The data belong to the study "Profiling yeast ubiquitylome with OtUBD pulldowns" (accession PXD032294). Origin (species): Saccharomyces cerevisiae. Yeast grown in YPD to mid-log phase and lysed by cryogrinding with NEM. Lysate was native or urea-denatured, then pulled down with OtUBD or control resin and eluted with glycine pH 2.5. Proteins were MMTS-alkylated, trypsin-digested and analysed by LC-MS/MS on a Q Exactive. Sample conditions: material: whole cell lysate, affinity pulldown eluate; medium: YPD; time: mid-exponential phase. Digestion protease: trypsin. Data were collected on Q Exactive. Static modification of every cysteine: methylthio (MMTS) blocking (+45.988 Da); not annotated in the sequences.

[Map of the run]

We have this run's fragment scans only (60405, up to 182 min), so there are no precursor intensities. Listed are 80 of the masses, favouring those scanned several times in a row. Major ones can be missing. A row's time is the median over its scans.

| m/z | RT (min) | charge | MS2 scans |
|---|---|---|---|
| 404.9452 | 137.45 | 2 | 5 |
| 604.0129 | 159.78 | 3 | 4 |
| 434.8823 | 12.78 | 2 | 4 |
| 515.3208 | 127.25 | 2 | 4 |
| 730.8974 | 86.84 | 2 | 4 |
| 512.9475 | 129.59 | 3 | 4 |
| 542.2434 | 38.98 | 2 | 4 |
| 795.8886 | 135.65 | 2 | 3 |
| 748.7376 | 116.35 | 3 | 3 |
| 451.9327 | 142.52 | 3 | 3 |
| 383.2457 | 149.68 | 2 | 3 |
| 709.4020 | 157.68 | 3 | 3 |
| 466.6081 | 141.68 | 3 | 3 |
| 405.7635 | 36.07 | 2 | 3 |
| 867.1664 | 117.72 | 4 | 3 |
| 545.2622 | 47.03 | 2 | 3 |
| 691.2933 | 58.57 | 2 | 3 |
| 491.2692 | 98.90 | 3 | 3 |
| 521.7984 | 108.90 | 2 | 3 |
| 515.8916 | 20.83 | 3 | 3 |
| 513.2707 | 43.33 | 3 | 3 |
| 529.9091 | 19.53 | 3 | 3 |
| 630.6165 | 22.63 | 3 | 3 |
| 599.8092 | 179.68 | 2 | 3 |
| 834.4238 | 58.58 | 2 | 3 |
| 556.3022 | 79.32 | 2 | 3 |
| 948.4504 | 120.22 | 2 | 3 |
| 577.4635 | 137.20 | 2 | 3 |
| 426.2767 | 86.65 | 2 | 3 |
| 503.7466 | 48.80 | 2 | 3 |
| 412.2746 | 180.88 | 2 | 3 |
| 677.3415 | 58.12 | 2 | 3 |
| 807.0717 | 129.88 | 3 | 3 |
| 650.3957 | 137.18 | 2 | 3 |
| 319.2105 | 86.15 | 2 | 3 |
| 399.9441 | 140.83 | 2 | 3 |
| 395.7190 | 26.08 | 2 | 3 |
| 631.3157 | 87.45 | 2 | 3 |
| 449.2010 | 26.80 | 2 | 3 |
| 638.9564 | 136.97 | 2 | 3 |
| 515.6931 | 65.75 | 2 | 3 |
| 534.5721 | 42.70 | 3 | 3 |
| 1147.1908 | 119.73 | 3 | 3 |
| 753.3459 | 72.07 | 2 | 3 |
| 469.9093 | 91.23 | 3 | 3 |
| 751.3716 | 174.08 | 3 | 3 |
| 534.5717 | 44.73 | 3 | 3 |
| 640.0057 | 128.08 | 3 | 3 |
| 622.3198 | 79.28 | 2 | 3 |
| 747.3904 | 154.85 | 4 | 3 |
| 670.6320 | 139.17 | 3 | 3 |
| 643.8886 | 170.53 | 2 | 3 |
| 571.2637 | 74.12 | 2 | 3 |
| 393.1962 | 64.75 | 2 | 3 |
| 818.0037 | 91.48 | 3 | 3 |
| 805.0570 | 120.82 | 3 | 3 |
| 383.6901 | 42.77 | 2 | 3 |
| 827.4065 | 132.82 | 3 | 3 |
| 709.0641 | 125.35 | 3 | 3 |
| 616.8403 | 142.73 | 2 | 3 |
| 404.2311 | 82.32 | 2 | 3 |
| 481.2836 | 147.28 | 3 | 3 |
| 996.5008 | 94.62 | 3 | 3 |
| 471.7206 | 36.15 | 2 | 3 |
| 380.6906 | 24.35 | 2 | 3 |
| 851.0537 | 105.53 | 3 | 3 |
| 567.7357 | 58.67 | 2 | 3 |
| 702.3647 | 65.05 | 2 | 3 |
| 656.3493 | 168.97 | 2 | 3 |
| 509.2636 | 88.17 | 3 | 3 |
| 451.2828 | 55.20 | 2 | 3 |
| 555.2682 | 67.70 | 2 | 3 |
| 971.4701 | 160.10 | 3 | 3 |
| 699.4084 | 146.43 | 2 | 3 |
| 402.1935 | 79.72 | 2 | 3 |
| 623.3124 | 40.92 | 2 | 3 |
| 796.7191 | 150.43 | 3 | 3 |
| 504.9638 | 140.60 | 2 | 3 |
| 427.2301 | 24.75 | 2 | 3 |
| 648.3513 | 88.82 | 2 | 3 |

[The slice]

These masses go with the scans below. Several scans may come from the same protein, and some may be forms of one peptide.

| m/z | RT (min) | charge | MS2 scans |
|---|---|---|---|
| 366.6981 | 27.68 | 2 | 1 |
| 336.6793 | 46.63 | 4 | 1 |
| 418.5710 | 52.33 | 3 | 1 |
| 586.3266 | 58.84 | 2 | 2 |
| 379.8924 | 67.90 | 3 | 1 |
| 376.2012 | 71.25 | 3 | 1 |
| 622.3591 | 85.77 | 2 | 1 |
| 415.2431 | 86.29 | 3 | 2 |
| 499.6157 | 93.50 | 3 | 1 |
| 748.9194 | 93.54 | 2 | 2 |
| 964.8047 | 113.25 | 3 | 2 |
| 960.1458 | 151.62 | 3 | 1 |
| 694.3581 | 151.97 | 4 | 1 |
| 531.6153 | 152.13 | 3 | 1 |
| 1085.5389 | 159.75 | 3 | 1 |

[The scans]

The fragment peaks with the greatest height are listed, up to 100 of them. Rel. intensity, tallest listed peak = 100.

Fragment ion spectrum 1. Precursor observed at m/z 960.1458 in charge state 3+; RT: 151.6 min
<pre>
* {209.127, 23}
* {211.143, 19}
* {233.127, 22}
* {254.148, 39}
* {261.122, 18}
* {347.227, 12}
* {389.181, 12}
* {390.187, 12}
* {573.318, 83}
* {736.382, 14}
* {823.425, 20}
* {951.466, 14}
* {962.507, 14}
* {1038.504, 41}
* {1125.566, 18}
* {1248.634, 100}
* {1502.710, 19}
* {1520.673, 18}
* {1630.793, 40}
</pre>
Annotation:
- y3, 347.227
- y5, 573.318
- y6, 736.382
- y7, 823.425
- y8, 951.466
- y9, 1038.504
- y11, 1248.634
- b8, 962.507
- b9, 1125.566
- b12, 1502.710
- b13, 1630.793
- internal PI, 211.143
- internal YP-28, 233.127
- internal YP, 261.122
Shortlist: {"IFRPGDYIYTFEQPISQSYPESIK": 0.90}

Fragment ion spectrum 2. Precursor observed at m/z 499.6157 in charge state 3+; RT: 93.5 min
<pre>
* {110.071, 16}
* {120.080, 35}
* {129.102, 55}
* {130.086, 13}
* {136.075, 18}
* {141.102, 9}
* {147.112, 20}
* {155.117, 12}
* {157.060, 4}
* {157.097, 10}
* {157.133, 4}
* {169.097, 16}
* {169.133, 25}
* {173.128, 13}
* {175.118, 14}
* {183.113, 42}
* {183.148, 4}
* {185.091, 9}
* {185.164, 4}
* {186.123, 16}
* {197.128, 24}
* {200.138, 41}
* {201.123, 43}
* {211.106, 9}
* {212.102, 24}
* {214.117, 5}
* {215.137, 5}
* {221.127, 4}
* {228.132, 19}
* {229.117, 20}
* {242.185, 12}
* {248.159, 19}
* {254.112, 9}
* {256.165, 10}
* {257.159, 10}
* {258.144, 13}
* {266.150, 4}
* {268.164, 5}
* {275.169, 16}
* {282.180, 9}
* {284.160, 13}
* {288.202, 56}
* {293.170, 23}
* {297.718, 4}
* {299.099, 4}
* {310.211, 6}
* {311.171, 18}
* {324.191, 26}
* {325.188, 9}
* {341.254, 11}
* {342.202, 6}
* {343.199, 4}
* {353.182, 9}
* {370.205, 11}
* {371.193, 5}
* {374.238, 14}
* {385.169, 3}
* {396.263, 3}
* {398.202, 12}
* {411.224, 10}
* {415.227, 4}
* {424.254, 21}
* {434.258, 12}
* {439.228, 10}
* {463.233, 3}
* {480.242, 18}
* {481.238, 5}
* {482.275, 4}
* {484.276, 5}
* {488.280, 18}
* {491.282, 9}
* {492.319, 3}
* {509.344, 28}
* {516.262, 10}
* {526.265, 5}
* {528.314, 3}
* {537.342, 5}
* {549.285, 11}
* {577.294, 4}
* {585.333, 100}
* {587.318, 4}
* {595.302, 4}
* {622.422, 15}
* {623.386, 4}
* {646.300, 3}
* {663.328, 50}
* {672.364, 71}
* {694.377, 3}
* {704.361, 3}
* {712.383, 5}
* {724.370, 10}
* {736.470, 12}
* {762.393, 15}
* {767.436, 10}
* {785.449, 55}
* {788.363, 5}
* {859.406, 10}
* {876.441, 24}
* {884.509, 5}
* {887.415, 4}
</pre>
Annotation:
- y1, 147.112
- y2, 275.169
- y3, 374.238
- y4, 488.280
- y5, 585.333
- y5^2, 293.170
- y6, 672.364
- y7, 785.449
- y8, 884.509
- y9^2, 491.282
- b2, 229.117
- b3, 342.202
- b5, 516.262
- b7, 712.383
- y1-18, 129.102
- y1-17, 130.086
- y2-18, 257.159
- y2-17, 258.144
- y7-18, 767.436
- b2-18, 211.106
- b3-18, 324.191
- b4-18, 411.224
- b6-18, 595.302
- b7-18, 694.377
- a2, 201.123
- internal SPV-18, 266.150
- internal SPV, 284.160
- internal PVL, 310.211
- internal PNV, 311.171
- internal SSPV, 371.193
- internal SPNV, 398.202
- internal PNVQ, 439.228
Shortlist: {"EVLSSPVLSPNVQK": 0.99}

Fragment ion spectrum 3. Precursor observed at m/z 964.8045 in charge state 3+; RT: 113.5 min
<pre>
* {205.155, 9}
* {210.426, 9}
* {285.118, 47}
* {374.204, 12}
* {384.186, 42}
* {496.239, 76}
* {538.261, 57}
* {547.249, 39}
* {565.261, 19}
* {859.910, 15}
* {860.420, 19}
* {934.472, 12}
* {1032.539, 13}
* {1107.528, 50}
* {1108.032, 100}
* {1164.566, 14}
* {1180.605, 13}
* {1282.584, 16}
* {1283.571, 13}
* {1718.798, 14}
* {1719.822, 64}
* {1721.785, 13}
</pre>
Annotation:
- y4, 538.261
- y11, 1282.584
- y15, 1719.822
- y15^2, 860.420
- y20^2, 1108.032
- y21^2, 1164.566
- b6, 565.261
- b4-18, 285.118
- b5-18, 384.186
- b6-18, 547.249
- internal YIP, 374.204
- internal PPTAE, 496.239
Shortlist: {"SGASVYIPPTAEPPKDNSN[Deamidated]LSLDAYER": 0.30, "SGASVYIPPTAEPPKDN[Deamidated]SNLSLDAYER": 0.25}

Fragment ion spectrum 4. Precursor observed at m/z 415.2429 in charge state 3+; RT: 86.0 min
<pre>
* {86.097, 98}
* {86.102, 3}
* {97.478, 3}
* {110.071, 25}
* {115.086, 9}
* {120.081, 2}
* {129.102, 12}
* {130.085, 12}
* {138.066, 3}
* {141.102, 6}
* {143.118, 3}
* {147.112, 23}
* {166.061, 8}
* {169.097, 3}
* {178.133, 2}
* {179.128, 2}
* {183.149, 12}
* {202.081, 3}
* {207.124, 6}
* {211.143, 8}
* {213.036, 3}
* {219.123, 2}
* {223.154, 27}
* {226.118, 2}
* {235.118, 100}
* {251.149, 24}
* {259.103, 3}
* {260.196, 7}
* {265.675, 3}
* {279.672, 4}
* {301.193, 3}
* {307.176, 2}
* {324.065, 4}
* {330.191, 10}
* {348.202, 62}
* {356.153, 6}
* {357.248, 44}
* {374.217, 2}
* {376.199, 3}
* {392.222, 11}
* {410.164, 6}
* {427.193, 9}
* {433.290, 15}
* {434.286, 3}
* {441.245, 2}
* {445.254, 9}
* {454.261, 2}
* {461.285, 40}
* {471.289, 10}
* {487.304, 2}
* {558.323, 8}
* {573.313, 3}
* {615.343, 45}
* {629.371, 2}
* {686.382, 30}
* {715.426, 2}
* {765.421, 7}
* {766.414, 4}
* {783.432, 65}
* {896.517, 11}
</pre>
Annotation:
- y1, 147.112
- y2, 260.196
- y3, 357.248
- y3^2, 179.128
- y4, 471.289
- y5, 558.323
- y6, 615.343
- y7, 686.382
- y8, 783.432
- y8^2, 392.222
- y9, 896.517
- b2, 211.143
- b3, 348.202
- b4, 461.285
- b5^2, 279.672
- b6, 629.371
- y1-18, 129.102
- y1-17, 130.085
- y4-17, 454.261
- y8-18, 765.421
- b3-18, 330.191
- a2, 183.149
- a4, 433.290
- internal PA-28, 141.102
- internal PA, 169.097
- internal SN, 202.081
- internal PH-28, 207.124
- internal HI-28, 223.154
- internal PAG, 226.118
- internal PH, 235.118
- internal HI, 251.149
- internal GSN, 259.103
- internal GSNP, 356.153
- internal PAGSN, 427.193
- internal PHIP, 445.254
- internal PHIPAG, 573.313
- imm(L/I), 86.097
- imm(H), 110.071
Shortlist: {"LPHIPAGSNPLK": 0.99}

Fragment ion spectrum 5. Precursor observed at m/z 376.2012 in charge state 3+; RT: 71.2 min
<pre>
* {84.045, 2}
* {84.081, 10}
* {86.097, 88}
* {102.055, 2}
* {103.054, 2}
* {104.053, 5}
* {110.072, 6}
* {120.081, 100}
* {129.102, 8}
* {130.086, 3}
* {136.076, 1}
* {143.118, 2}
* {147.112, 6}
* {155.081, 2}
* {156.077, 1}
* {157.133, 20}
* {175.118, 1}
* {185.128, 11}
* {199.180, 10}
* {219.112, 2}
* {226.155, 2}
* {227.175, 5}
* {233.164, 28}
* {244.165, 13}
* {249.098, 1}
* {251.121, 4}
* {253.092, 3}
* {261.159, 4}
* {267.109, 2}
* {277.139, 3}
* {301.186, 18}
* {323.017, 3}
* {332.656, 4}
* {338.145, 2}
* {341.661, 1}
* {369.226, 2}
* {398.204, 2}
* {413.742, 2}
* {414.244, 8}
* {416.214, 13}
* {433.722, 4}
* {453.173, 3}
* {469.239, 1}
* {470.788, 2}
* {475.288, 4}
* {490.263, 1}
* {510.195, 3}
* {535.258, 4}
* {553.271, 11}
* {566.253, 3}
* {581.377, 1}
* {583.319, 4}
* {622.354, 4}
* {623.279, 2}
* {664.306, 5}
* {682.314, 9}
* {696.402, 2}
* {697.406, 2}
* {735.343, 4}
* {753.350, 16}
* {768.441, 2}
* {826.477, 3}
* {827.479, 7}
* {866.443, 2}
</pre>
Annotation:
- y1, 147.112
- y2, 244.165
- y3, 301.186
- y4, 416.214
- y5, 553.271
- y5^2, 277.139
- y6, 682.314
- y6^2, 341.661
- y7, 753.350
- y8, 866.443
- y8^2, 433.722
- y9^2, 490.263
- b2, 261.159
- y1-18, 129.102
- y1-17, 130.086
- y2-18, 226.155
- y4-18, 398.204
- y6-18, 664.306
- y6-18^2, 332.656
- y7-18, 735.343
- a2, 233.164
- internal GP, 155.081
- internal LA-28, 157.133
- internal LA, 185.128
- internal LL-28, 199.180
- internal LL, 227.175
- internal EH-18, 249.098
- internal HN[Deamidated], 253.092
- internal EH, 267.109
- internal AEH, 338.145
- internal AEHN[Deamidated], 453.173
- imm(E-18), 84.045
- imm(K-17), 84.081
- imm(L/I), 86.097
- imm(E), 102.055
- imm(H), 110.072
- imm(F), 120.081
Shortlist: {"FLLAEHN[Deamidated]GPK": 0.99}

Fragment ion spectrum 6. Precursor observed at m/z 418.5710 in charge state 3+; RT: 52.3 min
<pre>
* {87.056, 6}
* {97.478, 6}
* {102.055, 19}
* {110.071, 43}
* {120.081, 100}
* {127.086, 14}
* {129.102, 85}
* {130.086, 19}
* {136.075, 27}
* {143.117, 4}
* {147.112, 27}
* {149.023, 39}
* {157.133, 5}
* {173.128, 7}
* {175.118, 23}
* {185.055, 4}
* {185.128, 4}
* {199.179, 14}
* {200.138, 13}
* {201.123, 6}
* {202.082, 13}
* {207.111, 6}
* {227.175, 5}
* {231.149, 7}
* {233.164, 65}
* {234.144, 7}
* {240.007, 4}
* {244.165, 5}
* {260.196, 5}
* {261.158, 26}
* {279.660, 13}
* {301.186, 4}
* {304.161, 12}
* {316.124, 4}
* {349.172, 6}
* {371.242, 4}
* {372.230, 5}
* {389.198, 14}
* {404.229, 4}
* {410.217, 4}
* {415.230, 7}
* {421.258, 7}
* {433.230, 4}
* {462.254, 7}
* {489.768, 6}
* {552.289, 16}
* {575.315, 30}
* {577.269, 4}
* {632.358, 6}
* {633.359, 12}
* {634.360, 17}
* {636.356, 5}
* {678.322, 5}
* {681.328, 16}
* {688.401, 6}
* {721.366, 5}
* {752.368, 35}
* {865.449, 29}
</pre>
Relative to scan 5, this peptide measures about 127.11 Da heavier. The peaks in common include scan 5's y1, y2 and y3.
Annotation:
- y1, 147.112
- y2, 244.165
- y3, 301.186
- y4, 415.230
- y5, 552.289
- y6, 681.328
- y7, 752.368
- y8, 865.449
- y8^2, 433.230
- y9^2, 489.768
- y1-18, 129.102
- y1-17, 130.086
- b3-18, 371.242
- b3-17, 372.230
- imm(N), 87.056
- imm(E), 102.055
- imm(H), 110.071
- imm(F), 120.081
Shortlist: {"KFLLAEHNGPK": 0.99}

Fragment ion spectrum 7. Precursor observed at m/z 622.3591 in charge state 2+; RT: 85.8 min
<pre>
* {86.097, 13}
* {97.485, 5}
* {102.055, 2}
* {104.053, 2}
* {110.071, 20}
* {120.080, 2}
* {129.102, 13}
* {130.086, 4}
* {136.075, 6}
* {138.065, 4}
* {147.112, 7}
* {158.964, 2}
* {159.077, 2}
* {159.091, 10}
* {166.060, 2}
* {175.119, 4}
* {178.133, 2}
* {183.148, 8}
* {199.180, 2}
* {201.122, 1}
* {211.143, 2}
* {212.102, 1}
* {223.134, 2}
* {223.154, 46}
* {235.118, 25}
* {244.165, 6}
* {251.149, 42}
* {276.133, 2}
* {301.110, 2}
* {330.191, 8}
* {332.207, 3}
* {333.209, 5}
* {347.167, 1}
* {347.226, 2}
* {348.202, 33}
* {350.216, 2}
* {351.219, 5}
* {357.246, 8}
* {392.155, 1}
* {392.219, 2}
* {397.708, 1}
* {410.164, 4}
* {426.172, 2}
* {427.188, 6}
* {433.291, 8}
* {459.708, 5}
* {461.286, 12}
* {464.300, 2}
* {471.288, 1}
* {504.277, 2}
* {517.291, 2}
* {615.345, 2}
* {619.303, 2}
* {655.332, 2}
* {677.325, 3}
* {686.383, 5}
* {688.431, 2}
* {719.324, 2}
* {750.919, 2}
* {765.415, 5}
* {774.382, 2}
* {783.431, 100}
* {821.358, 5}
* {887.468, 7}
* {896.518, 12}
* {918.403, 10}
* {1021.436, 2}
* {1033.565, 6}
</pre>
Same neutral mass as scan 4, in a different charge state and at about the same time. Shared peaks include that scan's y1, y3, y4, y6, y7, y8, y8^2 and y9.
Annotation:
- y1, 147.112
- y3, 357.246
- y4, 471.288
- y6, 615.345
- y7, 686.383
- y8, 783.431
- y8^2, 392.219
- y9, 896.518
- y10, 1033.565
- y10^2, 517.291
- b2, 211.143
- b3, 348.202
- b4, 461.286
- b9, 887.468
- y1-18, 129.102
- y1-17, 130.086
- y8-18, 765.415
- b3-18, 330.191
- a2, 183.148
- a4, 433.291
- internal NP, 212.102
- internal HI-28, 223.154
- internal PH, 235.118
- internal HI, 251.149
- internal PAGSN, 427.188
- imm(L/I), 86.097
- imm(H), 110.071
Shortlist: {"LPHIPAGSNPLK": 0.99}

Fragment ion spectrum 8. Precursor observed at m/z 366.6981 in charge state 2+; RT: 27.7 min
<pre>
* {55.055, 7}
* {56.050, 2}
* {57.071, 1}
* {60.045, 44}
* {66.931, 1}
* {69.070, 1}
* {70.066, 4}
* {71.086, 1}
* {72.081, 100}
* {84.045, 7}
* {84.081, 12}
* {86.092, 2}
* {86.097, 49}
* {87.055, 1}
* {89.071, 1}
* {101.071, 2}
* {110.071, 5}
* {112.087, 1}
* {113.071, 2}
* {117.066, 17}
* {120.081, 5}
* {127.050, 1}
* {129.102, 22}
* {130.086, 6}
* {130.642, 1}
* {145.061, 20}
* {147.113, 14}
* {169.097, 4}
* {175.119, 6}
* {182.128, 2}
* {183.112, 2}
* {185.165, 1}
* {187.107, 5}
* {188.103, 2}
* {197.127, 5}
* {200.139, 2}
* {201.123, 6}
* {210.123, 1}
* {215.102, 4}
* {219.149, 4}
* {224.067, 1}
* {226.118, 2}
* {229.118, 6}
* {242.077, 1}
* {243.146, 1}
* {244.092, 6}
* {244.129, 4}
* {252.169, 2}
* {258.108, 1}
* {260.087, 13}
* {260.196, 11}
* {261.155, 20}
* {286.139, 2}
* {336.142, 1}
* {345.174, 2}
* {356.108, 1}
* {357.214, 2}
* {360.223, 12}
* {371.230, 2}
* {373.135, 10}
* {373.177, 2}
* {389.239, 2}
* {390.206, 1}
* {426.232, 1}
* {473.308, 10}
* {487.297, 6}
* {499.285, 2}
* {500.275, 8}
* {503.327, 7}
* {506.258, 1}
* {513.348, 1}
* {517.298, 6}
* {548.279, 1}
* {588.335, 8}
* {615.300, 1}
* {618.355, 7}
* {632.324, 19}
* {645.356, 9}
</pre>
Annotation:
- y1, 147.113
- y2, 261.155
- y3, 360.223
- y4, 473.308
- y5, 588.335
- y6, 645.356
- b2, 145.061
- b3, 260.087
- y1-18, 129.102
- y1-17, 130.086
- y2-18, 243.146
- y2-17, 244.129
- b2-18, 127.050
- b3-18, 242.077
- a1, 60.045
- a2, 117.066
- internal DL-28, 201.123
- internal DL, 229.118
- internal GDL, 286.139
- imm(V), 72.081
- imm(K-17), 84.081
- imm(L/I), 86.097
- imm(N), 87.055
Shortlist: {"SGDLVNK": 0.99}

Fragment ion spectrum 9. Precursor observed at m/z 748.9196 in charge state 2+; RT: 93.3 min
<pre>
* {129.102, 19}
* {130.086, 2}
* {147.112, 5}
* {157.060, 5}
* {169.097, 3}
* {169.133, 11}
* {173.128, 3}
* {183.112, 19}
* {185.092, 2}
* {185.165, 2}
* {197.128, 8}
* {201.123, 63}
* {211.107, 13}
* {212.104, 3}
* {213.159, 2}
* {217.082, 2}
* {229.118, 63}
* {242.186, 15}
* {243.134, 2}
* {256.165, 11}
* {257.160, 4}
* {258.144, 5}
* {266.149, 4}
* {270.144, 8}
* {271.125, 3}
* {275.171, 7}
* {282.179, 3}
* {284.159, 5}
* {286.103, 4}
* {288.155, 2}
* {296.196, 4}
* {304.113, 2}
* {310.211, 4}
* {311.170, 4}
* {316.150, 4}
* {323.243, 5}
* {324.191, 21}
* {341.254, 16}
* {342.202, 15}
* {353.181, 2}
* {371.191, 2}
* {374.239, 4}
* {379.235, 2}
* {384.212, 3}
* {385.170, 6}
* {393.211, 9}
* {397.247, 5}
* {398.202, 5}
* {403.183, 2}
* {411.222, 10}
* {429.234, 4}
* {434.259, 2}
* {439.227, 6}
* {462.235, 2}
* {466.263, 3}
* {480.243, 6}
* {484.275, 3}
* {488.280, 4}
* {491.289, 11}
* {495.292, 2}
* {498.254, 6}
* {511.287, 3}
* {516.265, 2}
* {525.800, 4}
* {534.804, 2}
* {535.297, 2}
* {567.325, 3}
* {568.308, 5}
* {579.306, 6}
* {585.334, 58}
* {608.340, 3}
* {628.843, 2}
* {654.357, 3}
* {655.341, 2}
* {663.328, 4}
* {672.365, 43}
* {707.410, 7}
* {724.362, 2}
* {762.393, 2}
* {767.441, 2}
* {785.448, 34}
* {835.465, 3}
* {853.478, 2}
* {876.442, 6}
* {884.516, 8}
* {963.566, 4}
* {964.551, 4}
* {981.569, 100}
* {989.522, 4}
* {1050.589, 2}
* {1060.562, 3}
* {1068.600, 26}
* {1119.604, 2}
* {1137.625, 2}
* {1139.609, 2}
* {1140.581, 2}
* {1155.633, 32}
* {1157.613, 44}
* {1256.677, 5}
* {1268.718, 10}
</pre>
The same neutral mass as scan 2, at another charge and at about the same time. Recurring here: that scan's y2, y3, y4, y5, y6, y7, y8 and y9^2.
Annotation:
- y1, 147.112
- y2, 275.171
- y3, 374.239
- y4, 488.280
- y5, 585.334
- y6, 672.365
- y7, 785.448
- y8, 884.516
- y9, 981.569
- y9^2, 491.289
- y10, 1068.600
- y10^2, 534.804
- y11, 1155.633
- y12, 1268.718
- b2, 229.118
- b3, 342.202
- b4, 429.234
- b5, 516.265
- y1-18, 129.102
- y1-17, 130.086
- y2-18, 257.160
- y2-17, 258.144
- y5-17, 568.308
- y6-18, 654.357
- y6-17, 655.341
- y7-18, 767.441
- y9-18, 963.566
- y9-17, 964.551
- y10-18, 1050.589
- y10-18^2, 525.800
- y11-18, 1137.625
- b2-18, 211.107
- b3-18, 324.191
- b4-18, 411.222
- b5-18, 498.254
- a2, 201.123
- internal PV-28, 169.133
- internal SP, 185.092
- internal VL-28, 185.165
- internal PV, 197.128
- internal PN, 212.104
- internal VL, 213.159
- internal SPV-18, 266.149
- internal LSS-18, 270.144
- internal SPV, 284.159
- internal LSS, 288.155
- internal PVL, 310.211
- internal PNV, 311.170
- internal SSPV, 371.191
- internal SPNV, 398.202
- internal PNVQ, 439.227
- internal PVLSPN, 608.340
Shortlist: {"EVLSSPVLSPNVQK": 0.99}

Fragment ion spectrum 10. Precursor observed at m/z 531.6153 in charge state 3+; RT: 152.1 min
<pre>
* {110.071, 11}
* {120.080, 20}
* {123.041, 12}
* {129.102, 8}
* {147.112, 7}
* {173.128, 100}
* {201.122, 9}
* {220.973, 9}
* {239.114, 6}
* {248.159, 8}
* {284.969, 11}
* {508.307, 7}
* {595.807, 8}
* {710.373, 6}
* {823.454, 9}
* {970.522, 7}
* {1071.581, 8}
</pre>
Annotation:
- y1, 147.112
- y2, 248.159
- y4, 508.307
- y6, 710.373
- y7, 823.454
- y8, 970.522
- y9, 1071.581
- b2, 201.122
- y1-18, 129.102
- y10-18^2, 595.807
- a2, 173.128
- internal HT, 239.114
- imm(H), 110.071
- imm(F), 120.080
Shortlist: {"SLSPHTFISDLFTK": 0.99}

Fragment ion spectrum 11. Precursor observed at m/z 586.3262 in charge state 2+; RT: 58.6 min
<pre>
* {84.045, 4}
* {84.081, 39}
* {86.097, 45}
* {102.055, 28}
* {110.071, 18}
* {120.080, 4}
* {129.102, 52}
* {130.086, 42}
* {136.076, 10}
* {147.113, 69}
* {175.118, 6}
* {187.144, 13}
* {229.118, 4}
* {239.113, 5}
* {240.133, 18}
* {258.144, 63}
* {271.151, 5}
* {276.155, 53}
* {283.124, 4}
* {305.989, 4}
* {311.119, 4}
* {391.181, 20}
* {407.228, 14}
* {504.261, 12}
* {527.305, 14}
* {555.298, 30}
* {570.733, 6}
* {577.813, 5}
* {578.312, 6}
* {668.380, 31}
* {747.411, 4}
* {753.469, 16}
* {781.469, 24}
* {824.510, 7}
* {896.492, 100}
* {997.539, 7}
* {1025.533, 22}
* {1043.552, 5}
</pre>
Annotation:
- y1, 147.113
- y2, 276.155
- y3, 391.181
- y4, 504.261
- b2, 271.151
- b5, 555.298
- b6, 668.380
- b7, 781.469
- b8, 896.492
- b9, 1025.533
- y1-18, 129.102
- y1-17, 130.086
- y2-18, 258.144
- a5, 527.305
- a7, 753.469
- a9, 997.539
- parent-17^2, 577.813
- internal LD, 229.118
- imm(E-18), 84.045
- imm(K-17), 84.081
- imm(L/I), 86.097
- imm(E), 102.055
- parent-17^2 iso1, 578.312
Shortlist: {"NRGNILLDEK": 0.99}

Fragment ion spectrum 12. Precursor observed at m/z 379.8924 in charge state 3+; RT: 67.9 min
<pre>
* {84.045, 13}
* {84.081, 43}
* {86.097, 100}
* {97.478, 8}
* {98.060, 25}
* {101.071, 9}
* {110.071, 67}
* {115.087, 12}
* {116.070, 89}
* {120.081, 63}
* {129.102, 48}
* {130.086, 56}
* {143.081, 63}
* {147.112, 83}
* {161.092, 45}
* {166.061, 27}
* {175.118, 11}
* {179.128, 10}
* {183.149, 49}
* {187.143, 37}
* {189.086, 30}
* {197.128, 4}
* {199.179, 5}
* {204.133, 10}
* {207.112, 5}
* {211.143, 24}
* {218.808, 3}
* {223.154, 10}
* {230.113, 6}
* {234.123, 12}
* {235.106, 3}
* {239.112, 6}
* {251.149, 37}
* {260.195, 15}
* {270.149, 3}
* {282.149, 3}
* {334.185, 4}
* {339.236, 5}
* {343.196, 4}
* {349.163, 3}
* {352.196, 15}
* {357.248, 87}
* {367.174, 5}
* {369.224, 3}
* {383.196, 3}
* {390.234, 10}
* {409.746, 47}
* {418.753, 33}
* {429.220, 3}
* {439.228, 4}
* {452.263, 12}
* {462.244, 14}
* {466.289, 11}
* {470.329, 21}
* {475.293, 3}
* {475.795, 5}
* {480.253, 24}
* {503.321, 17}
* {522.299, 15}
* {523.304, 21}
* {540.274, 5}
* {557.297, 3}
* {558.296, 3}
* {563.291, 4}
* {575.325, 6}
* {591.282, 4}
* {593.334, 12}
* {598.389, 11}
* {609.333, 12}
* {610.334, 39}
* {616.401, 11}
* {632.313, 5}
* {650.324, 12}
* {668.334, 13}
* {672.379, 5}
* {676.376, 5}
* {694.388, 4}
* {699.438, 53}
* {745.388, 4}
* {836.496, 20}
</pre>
Annotation:
- y1, 147.112
- y2, 260.195
- y3, 357.248
- y3^2, 179.128
- y4, 470.329
- y5, 598.389
- y6, 699.438
- y7, 836.496
- y7^2, 418.753
- y8^2, 475.293
- b2, 189.086
- b4, 439.228
- b5, 540.274
- b6, 668.334
- y1-18, 129.102
- y1-17, 130.086
- y3-18, 339.236
- y7-18^2, 409.746
- y8-18^2, 466.289
- b6-18, 650.324
- a2, 161.092
- internal LP-28, 183.149
- internal LP, 211.143
- internal IH-28, 223.154
- internal TQ, 230.113
- internal HT, 239.112
- internal IH, 251.149
- internal TIH-18, 334.185
- internal TQL, 343.196
- internal HTQ-18, 349.163
- internal TIH, 352.196
- internal HTQ, 367.174
- internal IHTQ, 480.253
- imm(Q-17), 84.045
- imm(K-17), 84.081
- imm(L/I), 86.097
- imm(Q), 101.071
- imm(H), 110.071
Shortlist: {"STIHTQLPIK": 0.99}

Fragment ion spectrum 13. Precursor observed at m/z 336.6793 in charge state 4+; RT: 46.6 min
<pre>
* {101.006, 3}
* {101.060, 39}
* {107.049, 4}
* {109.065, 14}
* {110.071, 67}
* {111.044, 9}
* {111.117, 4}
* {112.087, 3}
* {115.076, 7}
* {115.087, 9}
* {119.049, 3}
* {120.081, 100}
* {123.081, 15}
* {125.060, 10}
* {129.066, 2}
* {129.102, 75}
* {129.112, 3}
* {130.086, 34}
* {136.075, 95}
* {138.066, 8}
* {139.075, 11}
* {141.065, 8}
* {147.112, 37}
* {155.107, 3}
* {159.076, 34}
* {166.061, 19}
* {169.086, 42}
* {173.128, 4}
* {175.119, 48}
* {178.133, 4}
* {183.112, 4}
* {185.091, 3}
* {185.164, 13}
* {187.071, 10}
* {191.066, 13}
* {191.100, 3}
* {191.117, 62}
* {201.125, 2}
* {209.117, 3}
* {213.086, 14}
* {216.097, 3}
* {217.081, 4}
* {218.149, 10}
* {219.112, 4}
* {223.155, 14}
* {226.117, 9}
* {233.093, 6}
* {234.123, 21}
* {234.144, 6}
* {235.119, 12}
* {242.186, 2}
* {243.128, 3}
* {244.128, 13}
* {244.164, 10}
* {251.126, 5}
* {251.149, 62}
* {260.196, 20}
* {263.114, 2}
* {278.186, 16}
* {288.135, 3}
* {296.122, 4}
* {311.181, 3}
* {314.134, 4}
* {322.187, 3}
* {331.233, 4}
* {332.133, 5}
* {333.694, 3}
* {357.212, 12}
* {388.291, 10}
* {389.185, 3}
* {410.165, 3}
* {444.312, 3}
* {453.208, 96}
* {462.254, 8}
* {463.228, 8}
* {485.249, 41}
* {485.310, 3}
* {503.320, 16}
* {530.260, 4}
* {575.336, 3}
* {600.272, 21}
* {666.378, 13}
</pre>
Annotation:
- y1, 147.112
- y2, 260.196
- y3, 388.291
- y4, 503.320
- y5, 666.378
- y5^2, 333.694
- b2, 251.149
- b4, 463.228
- y1-18, 129.102
- y1-17, 130.086
- y2-18, 242.186
- y4-18, 485.310
- a2, 223.155
- internal PDT-18, 296.122
- internal PDT, 314.134
- internal DKI, 357.212
- imm(H), 110.071
- imm(Y), 136.075
Shortlist: {"LHPDTNYDKIK": 0.99}

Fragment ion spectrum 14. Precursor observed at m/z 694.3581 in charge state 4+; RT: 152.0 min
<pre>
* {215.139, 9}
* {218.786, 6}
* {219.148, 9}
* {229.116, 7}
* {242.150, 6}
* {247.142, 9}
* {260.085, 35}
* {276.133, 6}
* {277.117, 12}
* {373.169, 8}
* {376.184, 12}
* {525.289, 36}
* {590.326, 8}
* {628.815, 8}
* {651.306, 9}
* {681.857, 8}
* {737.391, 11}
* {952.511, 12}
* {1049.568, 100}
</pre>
Annotation:
- y5, 590.326
- y6, 737.391
- y8, 952.511
- y9, 1049.568
- y9^2, 525.289
- b3, 260.085
- b4, 373.169
- internal VF-28, 219.148
- internal DL, 229.116
- internal VF, 247.142
- internal FQ, 276.133
- internal FE, 277.117
- internal FEV, 376.184
Shortlist: {"SGDLVNKDFQFEVFVPSKFTNSIR": 0.90}

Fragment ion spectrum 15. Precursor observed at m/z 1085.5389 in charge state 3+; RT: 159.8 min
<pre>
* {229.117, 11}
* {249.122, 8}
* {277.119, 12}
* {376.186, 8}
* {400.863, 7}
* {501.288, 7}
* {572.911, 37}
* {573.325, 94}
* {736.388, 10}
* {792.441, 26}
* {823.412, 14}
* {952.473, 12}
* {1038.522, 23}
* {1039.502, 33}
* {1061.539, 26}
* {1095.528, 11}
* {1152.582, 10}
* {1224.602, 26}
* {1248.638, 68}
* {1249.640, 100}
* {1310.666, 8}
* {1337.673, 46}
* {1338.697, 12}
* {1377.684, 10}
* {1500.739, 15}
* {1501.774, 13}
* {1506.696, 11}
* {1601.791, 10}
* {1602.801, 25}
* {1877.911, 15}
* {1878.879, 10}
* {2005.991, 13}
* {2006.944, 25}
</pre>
Compared with scan 1, this peptide measures about 376.18 Da heavier. Recurring here: that scan's y5, y6 and y7.
Annotation:
- y5, 573.325
- y6, 736.388
- y7, 823.412
- y8, 952.473
- y9, 1039.502
- y10, 1152.582
- y11, 1249.640
- y12, 1377.684
- b2, 229.117
- b3, 376.186
- b6, 792.441
- b9, 1061.539
- b10, 1224.602
- b11, 1337.673
- b12, 1500.739
- b13, 1601.791
- b15, 1877.911
- b16, 2005.991
- internal TF, 249.122
- internal FE, 277.119
Shortlist: {"EVFIFRPGDYIYTFEQPISQ[Deamidated]SYPESIK": 0.80, "EVFIFRPGDYIYTFEQPISQSYPESIK as its M+1 isotope": 0.10, "EVFIFRPGDYIYTFEQ[Deamidated]PISQSYPESIK": 0.05}

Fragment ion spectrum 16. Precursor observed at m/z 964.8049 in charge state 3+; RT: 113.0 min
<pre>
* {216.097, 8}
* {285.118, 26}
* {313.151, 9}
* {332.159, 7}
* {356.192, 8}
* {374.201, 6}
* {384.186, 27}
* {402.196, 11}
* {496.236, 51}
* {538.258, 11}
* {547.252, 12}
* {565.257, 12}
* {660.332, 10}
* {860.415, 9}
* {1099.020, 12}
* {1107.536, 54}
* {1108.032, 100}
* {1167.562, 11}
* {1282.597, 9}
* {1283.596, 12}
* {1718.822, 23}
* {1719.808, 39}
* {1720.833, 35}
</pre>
Annotation:
- y4, 538.258
- y10, 1167.562
- y15, 1719.808
- y15^2, 860.415
- y20^2, 1108.032
- b3, 216.097
- b5, 402.196
- b6, 565.257
- y20-18^2, 1099.020
- b4-18, 285.118
- b5-18, 384.186
- b6-18, 547.252
- b7-18, 660.332
- a5, 374.201
- internal PPTAE, 496.236
Shortlist: {"SGASVYIPPTAEPPKDN[Deamidated]SNLSLDAYER": 0.55, "SGASVYIPPTAEPPKDNSNLSLDAYER as its M+1 isotope": 0.20, "SGASVYIPPTAEPPKDNSN[Deamidated]LSLDAYER": 0.10}

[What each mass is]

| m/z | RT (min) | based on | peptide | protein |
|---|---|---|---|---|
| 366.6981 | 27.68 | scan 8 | SGDLVNK | ALY1 |
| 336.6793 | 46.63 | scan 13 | LHPDTNYDKIK | ALY1 |
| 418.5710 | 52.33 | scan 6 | KFLLAEHNGPK | ALY1 |
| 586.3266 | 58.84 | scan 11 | NRGNILLDEK | ALY1 |
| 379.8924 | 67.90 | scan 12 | STIHTQLPIK | ALY1 |
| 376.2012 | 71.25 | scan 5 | FLLAEHN[Deamidated]GPK | ALY1 |
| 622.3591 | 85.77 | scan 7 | LPHIPAGSNPLK | ALY1 |
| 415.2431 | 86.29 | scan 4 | LPHIPAGSNPLK | ALY1 |
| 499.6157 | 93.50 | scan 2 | EVLSSPVLSPNVQK | ALY1 |
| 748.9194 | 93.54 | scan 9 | EVLSSPVLSPNVQK | ALY1 |
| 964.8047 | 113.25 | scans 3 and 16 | SGASVYIPPTAEPPKDN[Deamidated]SNLSLDAYER (modification uncertain) | ALY1 |
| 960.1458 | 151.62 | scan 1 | IFRPGDYIYTFEQPISQSYPESIK | ALY1 |
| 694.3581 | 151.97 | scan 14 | SGDLVNKDFQFEVFVPSKFTNSIR | ALY1 |
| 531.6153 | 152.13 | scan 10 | SLSPHTFISDLFTK | ALY1 |
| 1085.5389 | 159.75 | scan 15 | EVFIFRPGDYIYTFEQPISQ[Deamidated]SYPESIK (modification uncertain) | ALY1 |

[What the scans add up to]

- Scans 1, 2, 4, 5, 6, 7, 8, 9, 10, 11, 12, 13, 14, 15 and 16: 13 peptides of Arrestin-related trafficking adapter 6 (ALY1, P36117). These scans cover residues 154-180, 229-242, 268-294, 316-325, 414-436, 439-483 and 565-578 of its 915 residues. Scan 3 may belong here too.